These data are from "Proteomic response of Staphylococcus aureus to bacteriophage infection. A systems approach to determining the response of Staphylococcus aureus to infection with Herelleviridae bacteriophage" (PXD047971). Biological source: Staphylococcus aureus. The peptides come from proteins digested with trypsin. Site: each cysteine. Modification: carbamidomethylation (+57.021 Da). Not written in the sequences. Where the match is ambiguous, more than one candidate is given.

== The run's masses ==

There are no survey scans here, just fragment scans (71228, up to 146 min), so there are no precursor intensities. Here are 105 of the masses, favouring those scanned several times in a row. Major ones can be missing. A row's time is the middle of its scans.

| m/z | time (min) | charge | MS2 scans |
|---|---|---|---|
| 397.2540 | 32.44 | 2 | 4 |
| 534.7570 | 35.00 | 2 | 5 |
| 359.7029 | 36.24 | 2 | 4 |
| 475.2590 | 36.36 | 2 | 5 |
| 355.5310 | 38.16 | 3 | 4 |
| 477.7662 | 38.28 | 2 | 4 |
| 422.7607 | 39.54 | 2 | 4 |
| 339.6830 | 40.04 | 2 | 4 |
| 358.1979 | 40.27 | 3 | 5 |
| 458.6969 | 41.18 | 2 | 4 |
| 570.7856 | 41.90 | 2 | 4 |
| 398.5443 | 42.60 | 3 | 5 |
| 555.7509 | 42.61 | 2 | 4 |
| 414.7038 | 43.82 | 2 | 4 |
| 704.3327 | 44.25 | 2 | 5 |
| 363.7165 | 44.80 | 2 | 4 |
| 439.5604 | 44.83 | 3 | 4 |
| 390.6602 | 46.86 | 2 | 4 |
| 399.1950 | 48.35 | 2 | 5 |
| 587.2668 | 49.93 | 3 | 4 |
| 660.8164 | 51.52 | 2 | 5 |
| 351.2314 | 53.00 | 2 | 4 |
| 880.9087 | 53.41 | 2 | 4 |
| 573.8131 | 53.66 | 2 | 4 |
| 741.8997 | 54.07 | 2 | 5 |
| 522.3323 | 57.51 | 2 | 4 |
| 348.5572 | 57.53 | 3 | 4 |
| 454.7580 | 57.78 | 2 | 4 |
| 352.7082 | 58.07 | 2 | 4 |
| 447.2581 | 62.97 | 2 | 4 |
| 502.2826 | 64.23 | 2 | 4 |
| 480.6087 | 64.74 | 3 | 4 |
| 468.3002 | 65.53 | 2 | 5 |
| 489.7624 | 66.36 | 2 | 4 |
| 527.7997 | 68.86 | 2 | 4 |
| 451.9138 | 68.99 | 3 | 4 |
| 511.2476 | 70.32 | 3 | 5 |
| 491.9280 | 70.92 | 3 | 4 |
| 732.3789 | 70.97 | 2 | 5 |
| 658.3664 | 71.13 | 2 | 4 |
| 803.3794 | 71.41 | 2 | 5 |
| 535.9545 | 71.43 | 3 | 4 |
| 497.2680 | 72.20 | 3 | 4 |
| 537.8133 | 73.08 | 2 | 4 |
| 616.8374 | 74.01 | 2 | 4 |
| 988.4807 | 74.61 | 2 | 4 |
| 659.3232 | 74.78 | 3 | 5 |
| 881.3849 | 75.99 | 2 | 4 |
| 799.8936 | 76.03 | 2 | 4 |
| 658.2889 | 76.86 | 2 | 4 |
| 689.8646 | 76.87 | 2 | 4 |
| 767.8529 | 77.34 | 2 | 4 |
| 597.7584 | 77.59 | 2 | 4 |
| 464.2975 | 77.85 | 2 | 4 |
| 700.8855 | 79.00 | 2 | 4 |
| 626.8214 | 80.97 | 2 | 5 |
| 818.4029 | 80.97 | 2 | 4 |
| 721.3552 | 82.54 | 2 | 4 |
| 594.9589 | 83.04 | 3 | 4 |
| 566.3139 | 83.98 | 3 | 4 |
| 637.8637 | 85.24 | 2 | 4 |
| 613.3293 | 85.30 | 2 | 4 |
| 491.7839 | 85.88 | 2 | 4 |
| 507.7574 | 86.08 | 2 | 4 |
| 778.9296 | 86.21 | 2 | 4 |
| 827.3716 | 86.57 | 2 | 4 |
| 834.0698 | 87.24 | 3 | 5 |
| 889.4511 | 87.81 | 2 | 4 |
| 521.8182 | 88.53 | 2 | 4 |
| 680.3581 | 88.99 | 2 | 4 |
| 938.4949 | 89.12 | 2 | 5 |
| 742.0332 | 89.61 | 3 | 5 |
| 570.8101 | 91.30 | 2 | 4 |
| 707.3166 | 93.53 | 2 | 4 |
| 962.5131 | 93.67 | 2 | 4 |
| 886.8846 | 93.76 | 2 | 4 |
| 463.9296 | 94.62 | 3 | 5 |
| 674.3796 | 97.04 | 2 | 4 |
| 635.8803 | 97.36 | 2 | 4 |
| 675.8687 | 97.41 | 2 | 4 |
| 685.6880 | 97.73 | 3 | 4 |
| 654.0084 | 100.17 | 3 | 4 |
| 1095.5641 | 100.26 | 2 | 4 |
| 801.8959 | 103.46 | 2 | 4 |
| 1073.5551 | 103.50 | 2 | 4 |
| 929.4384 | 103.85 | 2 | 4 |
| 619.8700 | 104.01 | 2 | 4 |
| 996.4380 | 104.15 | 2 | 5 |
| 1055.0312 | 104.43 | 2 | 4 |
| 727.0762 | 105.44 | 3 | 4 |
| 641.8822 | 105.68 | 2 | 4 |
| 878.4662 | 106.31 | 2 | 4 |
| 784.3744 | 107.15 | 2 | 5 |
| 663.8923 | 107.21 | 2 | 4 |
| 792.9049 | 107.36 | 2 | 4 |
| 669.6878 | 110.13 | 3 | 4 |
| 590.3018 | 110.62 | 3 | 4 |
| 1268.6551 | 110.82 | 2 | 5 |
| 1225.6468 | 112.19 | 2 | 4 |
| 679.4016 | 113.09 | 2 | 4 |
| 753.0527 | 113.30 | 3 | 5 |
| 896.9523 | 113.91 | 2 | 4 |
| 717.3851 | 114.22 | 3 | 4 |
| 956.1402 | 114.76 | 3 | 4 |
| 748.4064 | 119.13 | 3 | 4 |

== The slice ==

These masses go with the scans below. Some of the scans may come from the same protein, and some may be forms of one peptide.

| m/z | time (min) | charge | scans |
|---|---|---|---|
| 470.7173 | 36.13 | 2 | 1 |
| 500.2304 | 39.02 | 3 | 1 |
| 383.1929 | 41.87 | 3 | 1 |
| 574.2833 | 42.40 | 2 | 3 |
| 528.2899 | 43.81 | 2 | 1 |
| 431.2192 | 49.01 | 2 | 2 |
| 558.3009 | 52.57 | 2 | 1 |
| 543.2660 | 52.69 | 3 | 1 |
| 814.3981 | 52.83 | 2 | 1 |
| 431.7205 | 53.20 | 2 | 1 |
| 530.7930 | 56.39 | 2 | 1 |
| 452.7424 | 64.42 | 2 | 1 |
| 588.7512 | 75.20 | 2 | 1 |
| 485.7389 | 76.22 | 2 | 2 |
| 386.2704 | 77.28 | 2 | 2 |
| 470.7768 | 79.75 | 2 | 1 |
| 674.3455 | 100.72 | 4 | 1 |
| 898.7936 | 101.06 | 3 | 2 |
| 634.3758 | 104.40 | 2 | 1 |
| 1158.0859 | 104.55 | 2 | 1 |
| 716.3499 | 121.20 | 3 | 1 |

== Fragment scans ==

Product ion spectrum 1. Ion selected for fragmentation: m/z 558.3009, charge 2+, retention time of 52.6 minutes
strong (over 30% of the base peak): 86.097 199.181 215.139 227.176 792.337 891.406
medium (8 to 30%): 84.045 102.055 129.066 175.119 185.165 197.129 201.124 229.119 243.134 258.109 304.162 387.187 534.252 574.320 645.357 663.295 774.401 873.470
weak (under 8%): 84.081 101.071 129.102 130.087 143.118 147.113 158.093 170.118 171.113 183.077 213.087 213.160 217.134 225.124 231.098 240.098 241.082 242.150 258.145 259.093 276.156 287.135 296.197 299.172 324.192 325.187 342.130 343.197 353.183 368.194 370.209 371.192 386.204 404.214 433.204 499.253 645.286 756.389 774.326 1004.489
Proposed sequence: EIVEAGLQEK (0.99)
From: Ribonuclease J 2 (rnj2, Q99UJ7)
Ion assignments:
84.045  imm. E-H2O
84.081  imm. K-NH3
86.097  imm. L/I
101.071  imm. Q
102.055  a1
129.102  y1-H2O
130.087  y1-NH3
147.113  y1
215.139  a2
225.124  b2-H2O
240.098  internal EAG-H2O
242.150  internal AGL
243.134  b2
258.109  internal EAG
258.145  y2-H2O
276.156  y2
299.172  internal GLQ
324.192  b3-H2O
353.183  internal LQE-H2O
370.209  internal AGLQ
371.192  internal LQE
386.204  y3-H2O
387.187  y3-NH3
404.214  y3
574.320  y5
645.357  y6
756.389  y7-H2O
774.401  y7
873.470  y8
Probably co-isolated: LLVEETEER (2+), giving y1 175.119, b2 227.176, y2 304.162, y3 433.204, y4 534.252, y5 663.295, y6 792.337, y7 891.406, y8 1004.489

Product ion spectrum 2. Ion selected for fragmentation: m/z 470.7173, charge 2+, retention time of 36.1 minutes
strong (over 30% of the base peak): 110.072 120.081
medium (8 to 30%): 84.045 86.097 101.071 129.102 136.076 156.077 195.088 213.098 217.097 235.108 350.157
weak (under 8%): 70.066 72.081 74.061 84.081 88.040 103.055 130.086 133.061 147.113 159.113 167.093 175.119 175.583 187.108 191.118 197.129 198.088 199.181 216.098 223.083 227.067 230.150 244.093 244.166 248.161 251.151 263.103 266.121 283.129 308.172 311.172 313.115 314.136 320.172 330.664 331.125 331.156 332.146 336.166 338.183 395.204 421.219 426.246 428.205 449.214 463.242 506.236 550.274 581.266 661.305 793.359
Proposed sequence: FDQSLHGH (0.99)
From: Ribonuclease J 2 (rnj2, Q99UJ7)
Ion assignments:
84.045  imm. Q-NH3
86.097  imm. L/I
88.040  imm. D
101.071  imm. Q
110.072  imm. H
120.081  imm. F
156.077  y1
195.088  y2-H2O
198.088  internal QS-H2O
213.098  y2
216.098  internal QS
235.108  a2
244.093  internal DQ
251.151  internal LH
263.103  b2
308.172  internal LHG
313.115  internal DQS-H2O
320.172  internal SLH-H2O
330.664  y6-H2O^2+
331.125  internal DQS
331.156  y6-NH3^2+
332.146  y3-H2O
338.183  internal SLH
350.157  y3
395.204  internal SLHG
463.242  y4
550.274  y5
661.305  y6-NH3
793.359  y7

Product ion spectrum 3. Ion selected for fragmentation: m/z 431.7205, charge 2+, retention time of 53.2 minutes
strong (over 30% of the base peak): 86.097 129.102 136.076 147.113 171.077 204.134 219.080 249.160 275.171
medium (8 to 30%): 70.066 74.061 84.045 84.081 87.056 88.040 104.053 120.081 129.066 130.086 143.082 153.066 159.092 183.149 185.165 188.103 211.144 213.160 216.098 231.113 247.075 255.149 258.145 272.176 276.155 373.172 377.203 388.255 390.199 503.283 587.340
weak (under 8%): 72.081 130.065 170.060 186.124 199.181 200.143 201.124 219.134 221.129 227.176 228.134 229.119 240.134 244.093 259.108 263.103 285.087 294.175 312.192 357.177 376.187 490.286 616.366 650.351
Proposed sequence: DMILNEK (0.85)
From: Ribonuclease J 2 (rnj2, Q99UJ7)
Ion assignments:
84.045  imm. E-H2O
84.081  imm. K-NH3
86.097  imm. L/I
87.056  imm. N
88.040  a1
104.053  imm. M
129.102  y1-H2O
130.086  y1-NH3
147.113  y1
219.080  a2
247.075  b2
258.145  y2-H2O
276.155  y2
357.177  internal LNE
373.172  y3-NH3
390.199  y3
503.283  y4
616.366  y5

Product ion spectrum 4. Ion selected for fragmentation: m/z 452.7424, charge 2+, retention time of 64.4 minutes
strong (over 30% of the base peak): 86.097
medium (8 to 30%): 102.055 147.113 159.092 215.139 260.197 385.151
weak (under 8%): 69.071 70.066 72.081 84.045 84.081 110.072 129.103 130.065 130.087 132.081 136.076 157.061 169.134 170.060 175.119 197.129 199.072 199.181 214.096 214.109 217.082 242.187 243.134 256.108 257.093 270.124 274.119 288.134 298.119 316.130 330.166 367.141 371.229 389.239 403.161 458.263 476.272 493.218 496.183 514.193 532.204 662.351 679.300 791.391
Proposed sequence: IEWSEIK (0.99)
From: Ribonuclease J 2 (rnj2, Q99UJ7)
Ion assignments:
84.045  imm. E-H2O
84.081  imm. K-NH3
86.097  imm. L/I
102.055  imm. E
129.103  y1-H2O
130.087  y1-NH3
147.113  y1
159.092  imm. W
199.072  internal SE-H2O
215.139  a2
217.082  internal SE
242.187  y2-H2O
243.134  b2
256.108  internal WS-H2O
260.197  y2
274.119  internal WS
288.134  internal EW-CO
298.119  internal EW-H2O
316.130  internal EW
330.166  internal SEI
371.229  y3-H2O
385.151  internal EWS-H2O
389.239  y3
403.161  internal EWS
458.263  y4-H2O
476.272  y4
532.204  internal EWSE
662.351  y5
791.391  y6

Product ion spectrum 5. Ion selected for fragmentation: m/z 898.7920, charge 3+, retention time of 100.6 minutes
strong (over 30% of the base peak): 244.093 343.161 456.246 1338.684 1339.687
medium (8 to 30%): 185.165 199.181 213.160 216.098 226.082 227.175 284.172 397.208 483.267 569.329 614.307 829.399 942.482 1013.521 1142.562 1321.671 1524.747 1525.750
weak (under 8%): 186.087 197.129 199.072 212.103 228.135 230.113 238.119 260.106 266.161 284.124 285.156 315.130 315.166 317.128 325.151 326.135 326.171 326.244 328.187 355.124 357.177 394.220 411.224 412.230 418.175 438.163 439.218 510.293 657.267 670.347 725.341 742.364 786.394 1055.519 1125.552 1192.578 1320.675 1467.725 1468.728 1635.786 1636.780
Proposed sequence: NEVIIIATGMQGEPVEALSQMAQHK (0.99)
From: Ribonuclease J 2 (rnj2, Q99UJ7)
Ion assignments:
185.165  internal VI-CO
186.087  internal QG
197.129  internal PV
199.181  internal II-CO
212.103  internal ATG-H2O
213.160  internal VI
216.098  a2
226.082  b2-H2O
227.175  internal II
230.113  internal ATG
244.093  b2
260.106  internal MQ
266.161  y2-H2O
284.124  internal GEP
284.172  y2
315.130  internal QGE
315.166  a3
317.128  internal GMQ
325.151  b3-H2O
326.135  b3-NH3
326.171  internal EPV
326.244  internal VII
343.161  b3
394.220  y3-H2O
397.208  internal PVEA
412.230  y3
418.175  internal TGMQ
439.218  b4-NH3
456.246  b4
483.267  y4
510.293  internal PVEAL
569.329  b5
614.307  y5
725.341  y6-NH3
742.364  y6
829.399  y7
942.482  y8
1013.521  y9
1142.562  y10
1320.675  y12-H2O
1321.671  y12-H2O iso1
1338.684  y12
1339.687  y12 iso1
1467.725  y13
1468.728  y13 iso1
1524.747  y14
1525.750  y14 iso1
1635.786  y15-NH3
1636.780  y15-NH3 iso1

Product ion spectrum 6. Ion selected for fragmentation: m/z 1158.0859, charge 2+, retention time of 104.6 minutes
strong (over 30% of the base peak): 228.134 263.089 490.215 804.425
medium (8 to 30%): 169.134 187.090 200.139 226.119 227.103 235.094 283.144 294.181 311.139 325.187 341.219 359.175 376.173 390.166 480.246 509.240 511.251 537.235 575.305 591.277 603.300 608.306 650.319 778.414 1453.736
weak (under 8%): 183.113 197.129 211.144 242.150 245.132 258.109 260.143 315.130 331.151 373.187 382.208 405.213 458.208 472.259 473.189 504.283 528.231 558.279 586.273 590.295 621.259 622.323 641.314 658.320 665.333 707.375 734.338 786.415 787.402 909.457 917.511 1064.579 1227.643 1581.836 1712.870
Proposed sequence: MMINIMKPEYFIPVQGEFK (0.99)
From: Ribonuclease J 2 (rnj2, Q99UJ7)
Ion assignments:
169.134  internal PV-CO
197.129  internal PV
200.139  internal IN-CO
211.144  internal IP
227.103  internal PE
228.134  internal IN
235.094  a2
245.132  internal MI
260.143  internal MK
263.089  b2
283.144  internal YF-CO
294.181  y2
311.139  internal YF
315.130  internal QGE
325.187  internal PVQ
341.219  internal INI
359.175  internal MIN
376.173  b3
382.208  internal PVQG
390.166  internal PEY
405.213  y3-H2O
472.259  internal MINI
473.189  b4-NH3
480.246  y4
490.215  b4
511.251  internal PVQGE
537.235  internal PEYF
575.305  a5
586.273  b5-NH3
590.295  y5-H2O
591.277  y5-NH3
603.300  b5
608.306  y5
650.319  internal PEYFI
658.320  internal PVQGEF
707.375  y6
734.338  b6
786.415  y7-H2O
787.402  y7-NH3
804.425  y7
909.457  b15-H2O^2+
917.511  y8
1064.579  y9
1227.643  y10
1453.736  y12
1581.836  y13
1712.870  y14

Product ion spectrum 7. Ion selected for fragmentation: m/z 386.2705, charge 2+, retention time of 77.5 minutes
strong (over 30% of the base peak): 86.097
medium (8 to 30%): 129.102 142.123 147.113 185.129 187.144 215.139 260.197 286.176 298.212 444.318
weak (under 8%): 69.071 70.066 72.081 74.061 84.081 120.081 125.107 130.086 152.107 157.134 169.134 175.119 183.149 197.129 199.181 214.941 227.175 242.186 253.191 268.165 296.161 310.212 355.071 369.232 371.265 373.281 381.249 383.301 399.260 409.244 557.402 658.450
Proposed sequence: LTIALIK (0.99)
From: Ribonuclease J 2 (rnj2, Q99UJ7)
Ion assignments:
74.061  imm. T
84.081  imm. K-NH3
86.097  imm. L/I
129.102  y1-H2O
130.086  y1-NH3
147.113  y1
157.134  internal IA-CO
185.129  internal IA
187.144  a2
197.129  b2-H2O
199.181  internal LI-CO
215.139  b2
227.175  internal LI
242.186  y2-H2O
260.197  y2
268.165  internal TIA-H2O
286.176  internal TIA
298.212  internal IAL
310.212  b3-H2O
371.265  a4
373.281  y3
381.249  b4-H2O
399.260  b4
444.318  y4
557.402  y5
658.450  y6

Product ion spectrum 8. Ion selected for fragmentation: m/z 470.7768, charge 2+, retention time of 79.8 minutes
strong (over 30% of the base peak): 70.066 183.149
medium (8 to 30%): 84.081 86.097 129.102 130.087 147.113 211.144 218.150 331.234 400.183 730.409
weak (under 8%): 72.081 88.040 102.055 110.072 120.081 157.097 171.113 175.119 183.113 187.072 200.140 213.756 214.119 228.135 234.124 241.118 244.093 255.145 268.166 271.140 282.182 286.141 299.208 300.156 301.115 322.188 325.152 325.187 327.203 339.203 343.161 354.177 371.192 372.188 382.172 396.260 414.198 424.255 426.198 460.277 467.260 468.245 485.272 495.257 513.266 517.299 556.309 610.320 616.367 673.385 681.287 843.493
Proposed sequence: PLGGVGEIAK (0.99)
From: Ribonuclease J 2 (rnj2, Q99UJ7)
Ion assignments:
70.066  imm. P
72.081  imm. V
84.081  imm. K-NH3
86.097  imm. L/I
102.055  imm. E
129.102  y1-H2O
130.087  y1-NH3
147.113  y1
157.097  internal GV
171.113  internal LG
183.149  a2
187.072  internal GE
200.140  y2-H2O
211.144  b2
214.119  internal GGV
218.150  y2
228.135  internal LGG
268.166  b3
271.140  internal GGVG
286.141  internal VGE
300.156  internal GEI
325.187  b4
327.203  internal LGGV
331.234  y3
343.161  internal GVGE
371.192  internal GEIA
396.260  a5
424.255  b5
460.277  y4
517.299  y5
610.320  b7
616.367  y6
673.385  y7
730.409  y8
843.493  y9

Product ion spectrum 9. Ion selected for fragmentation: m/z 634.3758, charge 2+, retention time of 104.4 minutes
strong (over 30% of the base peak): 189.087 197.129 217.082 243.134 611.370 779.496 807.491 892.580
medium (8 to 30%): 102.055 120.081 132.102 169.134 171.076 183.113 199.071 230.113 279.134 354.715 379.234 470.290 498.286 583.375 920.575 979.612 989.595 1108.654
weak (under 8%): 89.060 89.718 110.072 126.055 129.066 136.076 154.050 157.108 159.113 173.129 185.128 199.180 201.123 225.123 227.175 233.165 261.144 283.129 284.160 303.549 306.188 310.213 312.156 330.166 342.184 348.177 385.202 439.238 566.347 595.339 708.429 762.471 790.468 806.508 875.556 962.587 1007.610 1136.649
Proposed sequence: RPMIIPVISEI (0.99)
From: Ribonuclease J 2 (rnj2, Q99UJ7)
Ion assignments:
102.055  imm. E
132.102  y1
243.134  y2-H2O
261.144  y2
306.188  b5^2+
310.213  internal IPV
330.166  y3-H2O
342.184  internal PMI
348.177  y3
354.715  b6^2+
385.202  b3
470.290  a4
498.286  b4
583.375  a5
611.370  b5
708.429  b6
779.496  a7
790.468  b7-NH3
807.491  b7
892.580  a8
920.575  b8
979.612  a9
989.595  b9-H2O
1007.610  b9
1108.654  a10
1136.649  b10

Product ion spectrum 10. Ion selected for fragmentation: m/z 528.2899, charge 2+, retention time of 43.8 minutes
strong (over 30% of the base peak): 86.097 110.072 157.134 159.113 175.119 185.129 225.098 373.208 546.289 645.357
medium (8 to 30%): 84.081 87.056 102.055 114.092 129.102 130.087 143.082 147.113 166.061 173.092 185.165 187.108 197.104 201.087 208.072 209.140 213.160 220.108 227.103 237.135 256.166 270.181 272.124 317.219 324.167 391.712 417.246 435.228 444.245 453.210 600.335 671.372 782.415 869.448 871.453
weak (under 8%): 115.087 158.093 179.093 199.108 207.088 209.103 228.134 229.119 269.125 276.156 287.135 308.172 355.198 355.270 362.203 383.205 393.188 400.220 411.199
Proposed sequence: LAAEAGVAPEK (0.99)
From: Ribonuclease J 2 (rnj2, Q99UJ7)
Ion assignments:
84.081  imm. K-NH3
86.097  imm. L/I
102.055  imm. E
129.102  y1-H2O
130.087  y1-NH3
147.113  y1
157.134  a2
185.129  b2
228.134  internal AGV
256.166  b3
272.124  internal AAE
276.156  y2
355.198  y3-H2O
373.208  y3
444.245  y4
600.335  y6
671.372  y7
871.453  y9

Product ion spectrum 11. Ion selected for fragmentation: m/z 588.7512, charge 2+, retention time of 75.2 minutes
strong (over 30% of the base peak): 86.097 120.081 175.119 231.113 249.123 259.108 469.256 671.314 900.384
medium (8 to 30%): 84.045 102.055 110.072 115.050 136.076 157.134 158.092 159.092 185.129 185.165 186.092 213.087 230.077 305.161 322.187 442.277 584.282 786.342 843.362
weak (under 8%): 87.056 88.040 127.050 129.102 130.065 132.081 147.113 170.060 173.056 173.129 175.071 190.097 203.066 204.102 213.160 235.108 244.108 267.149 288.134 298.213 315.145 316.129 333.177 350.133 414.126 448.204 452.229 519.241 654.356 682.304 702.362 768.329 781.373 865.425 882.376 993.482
Proposed sequence: EFGGDSDFFR (0.99)
From: Phage protein (CNH36_10545, A0A2W3G840)
Ion assignments:
84.045  imm. E-H2O
87.056  internal GG-CO
88.040  imm. D
102.055  a1
115.050  internal GG
120.081  imm. F
158.092  y1-NH3
173.056  internal GD
175.071  internal DS-CO
175.119  y1
203.066  internal DS
230.077  internal GGD
249.123  a2
259.108  b2-H2O
305.161  y2-NH3
316.129  b3-H2O
322.187  y2
350.133  internal SDF
452.229  y3-NH3
469.256  y3
584.282  y4
671.314  y5
768.329  y6-H2O
786.342  y6
843.362  y7
882.376  y8-H2O
900.384  y8

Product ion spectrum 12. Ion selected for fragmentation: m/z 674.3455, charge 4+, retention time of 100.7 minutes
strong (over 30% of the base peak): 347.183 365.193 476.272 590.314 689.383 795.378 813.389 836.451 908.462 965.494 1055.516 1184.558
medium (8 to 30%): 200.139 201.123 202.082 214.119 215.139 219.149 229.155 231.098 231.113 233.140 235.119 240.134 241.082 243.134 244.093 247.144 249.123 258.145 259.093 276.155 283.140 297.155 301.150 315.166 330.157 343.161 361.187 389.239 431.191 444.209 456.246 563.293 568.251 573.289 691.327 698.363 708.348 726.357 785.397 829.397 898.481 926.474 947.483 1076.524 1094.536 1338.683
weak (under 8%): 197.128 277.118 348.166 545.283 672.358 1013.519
Same neutral mass as scan 5, at another charge and at about the same time. Shared peaks include scan 5's b2, b3, b4, y7, y9 and y12.
Proposed sequence: NEVIIIATGMQGEPVEALSQMAQHK (0.90)
From: Ribonuclease J 2 (rnj2, Q99UJ7)
Ion assignments:
244.093  b2
315.166  a3
343.161  b3
456.246  b4
829.397  y7
1013.519  y9
1338.683  y12

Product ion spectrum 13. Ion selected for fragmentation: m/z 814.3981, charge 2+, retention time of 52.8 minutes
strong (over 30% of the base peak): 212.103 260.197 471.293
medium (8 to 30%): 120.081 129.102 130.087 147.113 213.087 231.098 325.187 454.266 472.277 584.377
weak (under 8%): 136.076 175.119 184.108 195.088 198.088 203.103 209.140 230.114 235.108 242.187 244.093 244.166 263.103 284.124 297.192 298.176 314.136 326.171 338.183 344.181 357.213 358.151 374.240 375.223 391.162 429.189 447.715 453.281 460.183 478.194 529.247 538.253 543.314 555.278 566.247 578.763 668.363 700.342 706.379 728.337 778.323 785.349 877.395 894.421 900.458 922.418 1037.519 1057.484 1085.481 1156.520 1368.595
Against scan 2, the neutral mass is about 687.36 Da heavier. Recurring here: scan 2's b2. Shifted by that mass: scan 2's y2 to 900.458 (y8 here), y3 to 1037.519 (y9 here).
Proposed sequence: FDQSLHGHYAPDIK (0.75) or FDQSLHGHYAPDLK (0.20)
The I/L forms fit the peaks equally well.
From: Ribonuclease J 2 (rnj2, Q99UJ7)
Ion assignments, assuming the first:
120.081  imm. F
129.102  y1-H2O
130.087  y1-NH3
136.076  imm. Y
147.113  y1
235.108  a2
242.187  y2-H2O
260.197  y2
263.103  b2
284.124  internal APD
326.171  internal PDI
338.183  internal SLH
357.213  y3-H2O
358.151  internal GHY
375.223  y3
391.162  b3
429.189  internal GHYA
454.266  y4-H2O
460.183  b4-H2O
472.277  y4
478.194  b4
543.314  y5
578.763  b10^2+
700.342  a6
706.379  y6
728.337  b6
894.421  a8
900.458  y8
922.418  b8
1037.519  y9
1057.484  a9
1085.481  b9
1156.520  b10
1368.595  b12

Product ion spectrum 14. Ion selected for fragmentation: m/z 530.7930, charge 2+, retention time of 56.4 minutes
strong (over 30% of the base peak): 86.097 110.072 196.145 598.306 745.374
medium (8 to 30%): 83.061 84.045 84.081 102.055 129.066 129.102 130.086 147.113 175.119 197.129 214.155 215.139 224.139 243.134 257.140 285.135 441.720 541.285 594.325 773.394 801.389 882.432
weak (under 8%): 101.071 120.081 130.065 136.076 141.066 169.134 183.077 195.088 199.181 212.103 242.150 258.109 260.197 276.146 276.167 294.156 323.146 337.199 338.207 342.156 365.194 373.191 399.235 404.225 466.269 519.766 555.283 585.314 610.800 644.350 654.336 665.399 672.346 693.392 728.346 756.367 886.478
Relative to scan 4, this peptide measures about 156.10 Da heavier. Recurring here: scan 4's y1 and y2. Shifted by that mass: scan 4's b2 to 399.235 (b3 here).
Proposed sequence: RIEWSEIK (0.99)
From: Ribonuclease J 2 (rnj2, Q99UJ7)
Ion assignments:
84.045  imm. E-H2O
84.081  imm. K-NH3
86.097  imm. L/I
102.055  imm. E
129.102  y1-H2O
130.086  y1-NH3
147.113  y1
260.197  y2
399.235  b3
585.314  b4
644.350  a5
654.336  b5-H2O
672.346  b5
773.394  a6
801.389  b6

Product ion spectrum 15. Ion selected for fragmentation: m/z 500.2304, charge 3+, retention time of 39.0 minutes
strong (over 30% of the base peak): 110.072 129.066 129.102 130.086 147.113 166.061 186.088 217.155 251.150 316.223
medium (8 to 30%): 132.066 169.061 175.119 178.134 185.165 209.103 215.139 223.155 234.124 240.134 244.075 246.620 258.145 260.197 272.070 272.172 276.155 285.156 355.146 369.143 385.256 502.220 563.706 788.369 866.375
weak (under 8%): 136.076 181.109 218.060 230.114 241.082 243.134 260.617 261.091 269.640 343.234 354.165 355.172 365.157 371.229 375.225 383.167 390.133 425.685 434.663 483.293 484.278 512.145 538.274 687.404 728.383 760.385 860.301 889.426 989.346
Proposed sequence: IHASSHGCMEELK (0.99)
From: Ribonuclease J 2 (rnj2, Q99UJ7)
Ion assignments:
110.072  imm. H
129.102  y1-H2O
130.086  y1-NH3
147.113  y1
223.155  a2
251.150  b2
260.197  y2
371.229  y3-H2O
383.167  internal HASS
390.133  internal MEE
425.685  b8^2+
502.220  y8^2+
866.375  y7

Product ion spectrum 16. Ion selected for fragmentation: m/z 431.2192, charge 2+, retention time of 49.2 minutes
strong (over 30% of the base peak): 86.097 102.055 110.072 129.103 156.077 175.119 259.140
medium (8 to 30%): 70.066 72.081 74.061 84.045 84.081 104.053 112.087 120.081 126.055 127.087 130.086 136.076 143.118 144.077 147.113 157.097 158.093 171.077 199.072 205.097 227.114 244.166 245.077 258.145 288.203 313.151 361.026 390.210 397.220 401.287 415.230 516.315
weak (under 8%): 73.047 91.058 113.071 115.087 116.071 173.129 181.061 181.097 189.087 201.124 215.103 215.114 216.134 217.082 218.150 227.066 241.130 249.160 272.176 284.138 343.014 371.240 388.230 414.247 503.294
Proposed sequence: ESEDLLR (0.98)
From: Ribonuclease J 2 (rnj2, Q99UJ7)
Ion assignments:
84.045  imm. E-H2O
86.097  imm. L/I
102.055  a1
112.087  imm. R-NH3
158.093  y1-NH3
175.119  y1
189.087  a2
199.072  b2-H2O
217.082  b2
288.203  y2
401.287  y3
516.315  y4

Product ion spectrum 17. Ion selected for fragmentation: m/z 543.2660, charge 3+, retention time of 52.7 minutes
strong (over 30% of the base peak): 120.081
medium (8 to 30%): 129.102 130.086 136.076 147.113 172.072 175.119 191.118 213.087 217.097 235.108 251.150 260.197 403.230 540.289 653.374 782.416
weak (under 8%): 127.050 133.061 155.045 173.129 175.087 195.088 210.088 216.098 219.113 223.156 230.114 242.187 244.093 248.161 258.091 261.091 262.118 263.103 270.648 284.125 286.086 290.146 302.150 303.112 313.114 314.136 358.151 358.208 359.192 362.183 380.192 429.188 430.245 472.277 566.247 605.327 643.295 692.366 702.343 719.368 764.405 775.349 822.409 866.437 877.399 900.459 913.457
Proposed sequence: FDQSLHGHYAPDIK (0.70) or FDQSLHGHYAPDLK (0.20)
The I/L forms fit the peaks equally well.
From: Ribonuclease J 2 (rnj2, Q99UJ7)
Ion assignments, assuming the first:
120.081  imm. F
129.102  y1-H2O
130.086  y1-NH3
136.076  imm. Y
147.113  y1
235.108  a2
242.187  y2-H2O
260.197  y2
263.103  b2
284.125  internal APD
358.151  internal GHY
429.188  internal GHYA
472.277  y4
900.459  y8

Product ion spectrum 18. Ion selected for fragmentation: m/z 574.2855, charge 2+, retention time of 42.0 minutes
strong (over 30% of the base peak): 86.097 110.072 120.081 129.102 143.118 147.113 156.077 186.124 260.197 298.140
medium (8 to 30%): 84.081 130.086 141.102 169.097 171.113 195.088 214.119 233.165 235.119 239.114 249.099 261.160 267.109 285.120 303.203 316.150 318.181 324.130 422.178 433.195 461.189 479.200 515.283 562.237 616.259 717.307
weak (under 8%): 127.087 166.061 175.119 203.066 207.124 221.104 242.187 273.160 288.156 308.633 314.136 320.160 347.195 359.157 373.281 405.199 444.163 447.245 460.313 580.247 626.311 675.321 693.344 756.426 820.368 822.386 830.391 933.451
Proposed sequence: GIFLTHGHEH (0.99)
From: Ribonuclease J 2 (rnj2, Q99UJ7)
Ion assignments:
86.097  imm. L/I
110.072  imm. H
120.081  imm. F
143.118  a2
156.077  y1
171.113  b2
195.088  internal HG
221.104  internal TH-H2O
233.165  internal IF-CO
239.114  internal TH
261.160  internal IF
267.109  y2-H2O
285.120  y2
308.633  y5^2+
318.181  b3
324.130  internal GHE
359.157  y6^2+
422.178  y3
433.195  internal THGH
461.189  y4-H2O
479.200  y4
616.259  y5
717.307  y6
830.391  y7

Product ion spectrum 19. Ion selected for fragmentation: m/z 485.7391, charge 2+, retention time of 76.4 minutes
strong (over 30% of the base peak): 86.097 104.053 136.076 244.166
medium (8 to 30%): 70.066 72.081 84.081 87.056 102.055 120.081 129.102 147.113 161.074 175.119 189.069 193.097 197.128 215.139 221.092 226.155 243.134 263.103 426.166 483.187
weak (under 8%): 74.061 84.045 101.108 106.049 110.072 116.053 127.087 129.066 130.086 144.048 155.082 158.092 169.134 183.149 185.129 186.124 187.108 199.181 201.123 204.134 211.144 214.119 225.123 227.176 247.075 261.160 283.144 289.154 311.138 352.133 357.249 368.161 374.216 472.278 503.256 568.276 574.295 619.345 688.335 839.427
Proposed sequence: MGYFDIPK (0.99)
From: Ribonuclease J 2 (rnj2, Q99UJ7)
Ion assignments:
70.066  imm. P
84.081  imm. K-NH3
86.097  imm. L/I
101.108  imm. K
104.053  imm. M
120.081  imm. F
129.102  y1-H2O
130.086  y1-NH3
136.076  imm. Y
147.113  y1
161.074  a2
183.149  internal IP-CO
189.069  b2
193.097  internal GY-CO
211.144  internal IP
221.092  internal GY
226.155  y2-H2O
244.166  y2
263.103  internal FD
283.144  internal YF-CO
311.138  internal YF
352.133  b3
357.249  y3
368.161  internal GYF
426.166  internal YFD
472.278  y4
483.187  internal GYFD
619.345  y5
839.427  y7

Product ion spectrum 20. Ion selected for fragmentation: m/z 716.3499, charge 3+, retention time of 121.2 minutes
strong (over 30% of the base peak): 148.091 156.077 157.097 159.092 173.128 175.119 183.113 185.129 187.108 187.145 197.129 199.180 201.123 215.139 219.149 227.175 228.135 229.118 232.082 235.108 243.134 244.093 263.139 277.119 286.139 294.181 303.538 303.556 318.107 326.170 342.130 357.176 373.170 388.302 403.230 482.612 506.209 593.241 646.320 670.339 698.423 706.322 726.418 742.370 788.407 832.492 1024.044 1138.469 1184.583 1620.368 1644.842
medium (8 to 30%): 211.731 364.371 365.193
Proposed sequence: no peptide assigned

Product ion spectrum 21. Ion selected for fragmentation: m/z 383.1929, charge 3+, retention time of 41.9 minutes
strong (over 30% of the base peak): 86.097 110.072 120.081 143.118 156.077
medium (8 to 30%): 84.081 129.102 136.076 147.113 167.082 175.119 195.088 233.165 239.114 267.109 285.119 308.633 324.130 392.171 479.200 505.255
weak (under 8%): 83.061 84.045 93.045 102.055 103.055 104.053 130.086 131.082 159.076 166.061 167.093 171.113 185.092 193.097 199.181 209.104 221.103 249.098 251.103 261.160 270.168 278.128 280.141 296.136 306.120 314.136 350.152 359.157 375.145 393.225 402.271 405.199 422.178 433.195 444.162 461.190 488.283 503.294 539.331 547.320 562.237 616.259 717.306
Same neutral mass as scan 18, at another charge and at about the same time. Shared peaks include that scan's y1, y2, y3, y4, y5, y5^2+, y6 and y6^2+.
Proposed sequence: GIFLTHGHEH (0.99)
From: Ribonuclease J 2 (rnj2, Q99UJ7)
Ion assignments:
84.045  imm. E-H2O
86.097  imm. L/I
102.055  imm. E
110.072  imm. H
120.081  imm. F
143.118  a2
156.077  y1
167.093  internal HG-CO
171.113  b2
195.088  internal HG
221.103  internal TH-H2O
233.165  internal IF-CO
239.114  internal TH
261.160  internal IF
267.109  y2-H2O
285.119  y2
296.136  internal THG
306.120  internal GHE-H2O
308.633  y5^2+
324.130  internal GHE
350.152  y6-H2O^2+
359.157  y6^2+
422.178  y3
433.195  internal THGH
461.190  y4-H2O
479.200  y4
616.259  y5
717.306  y6

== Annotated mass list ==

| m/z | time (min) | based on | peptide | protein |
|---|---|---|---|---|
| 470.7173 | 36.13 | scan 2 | FDQSLHGH | rnj2 |
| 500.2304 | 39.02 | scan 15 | IHASSHGCMEELK | rnj2 |
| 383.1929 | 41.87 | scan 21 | GIFLTHGHEH | rnj2 |
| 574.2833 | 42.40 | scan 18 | GIFLTHGHEH | rnj2 |
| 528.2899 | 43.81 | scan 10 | LAAEAGVAPEK | rnj2 |
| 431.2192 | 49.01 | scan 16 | ESEDLLR | rnj2 |
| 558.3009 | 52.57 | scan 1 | EIVEAGLQEK | rnj2 |
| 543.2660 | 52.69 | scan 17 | FDQSLHGHYAPDIK (I or L uncertain) | rnj2 |
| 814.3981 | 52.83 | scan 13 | FDQSLHGHYAPDIK (I or L uncertain) | rnj2 |
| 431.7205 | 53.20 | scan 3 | DMILNEK | rnj2 |
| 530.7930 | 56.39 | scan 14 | RIEWSEIK | rnj2 |
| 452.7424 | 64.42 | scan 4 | IEWSEIK | rnj2 |
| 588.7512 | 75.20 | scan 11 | EFGGDSDFFR | Phage protein (A0A2W3G840) |
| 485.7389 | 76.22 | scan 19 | MGYFDIPK | rnj2 |
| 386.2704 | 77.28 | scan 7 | LTIALIK | rnj2 |
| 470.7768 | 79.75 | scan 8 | PLGGVGEIAK | rnj2 |
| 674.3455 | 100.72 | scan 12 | NEVIIIATGMQGEPVEALSQMAQHK | rnj2 |
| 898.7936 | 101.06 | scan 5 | NEVIIIATGMQGEPVEALSQMAQHK | rnj2 |
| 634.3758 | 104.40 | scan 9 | RPMIIPVISEI | rnj2 |
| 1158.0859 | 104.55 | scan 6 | MMINIMKPEYFIPVQGEFK | rnj2 |
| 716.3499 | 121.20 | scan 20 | no label | - |

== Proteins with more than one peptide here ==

- Scans 1, 2, 3, 4, 5, 6, 7, 8, 9, 10, 12, 13, 14, 15, 16, 17, 18, 19 and 21: 16 peptides of Ribonuclease J 2 (rnj2, Q99UJ7). These scans cover residues 15-24, 71-80, 101-107, 169-182, 272-279, 294-318, 365-396, 404-414, 430-436, 498-504, 512-529 and 547-557 of its 557 residues.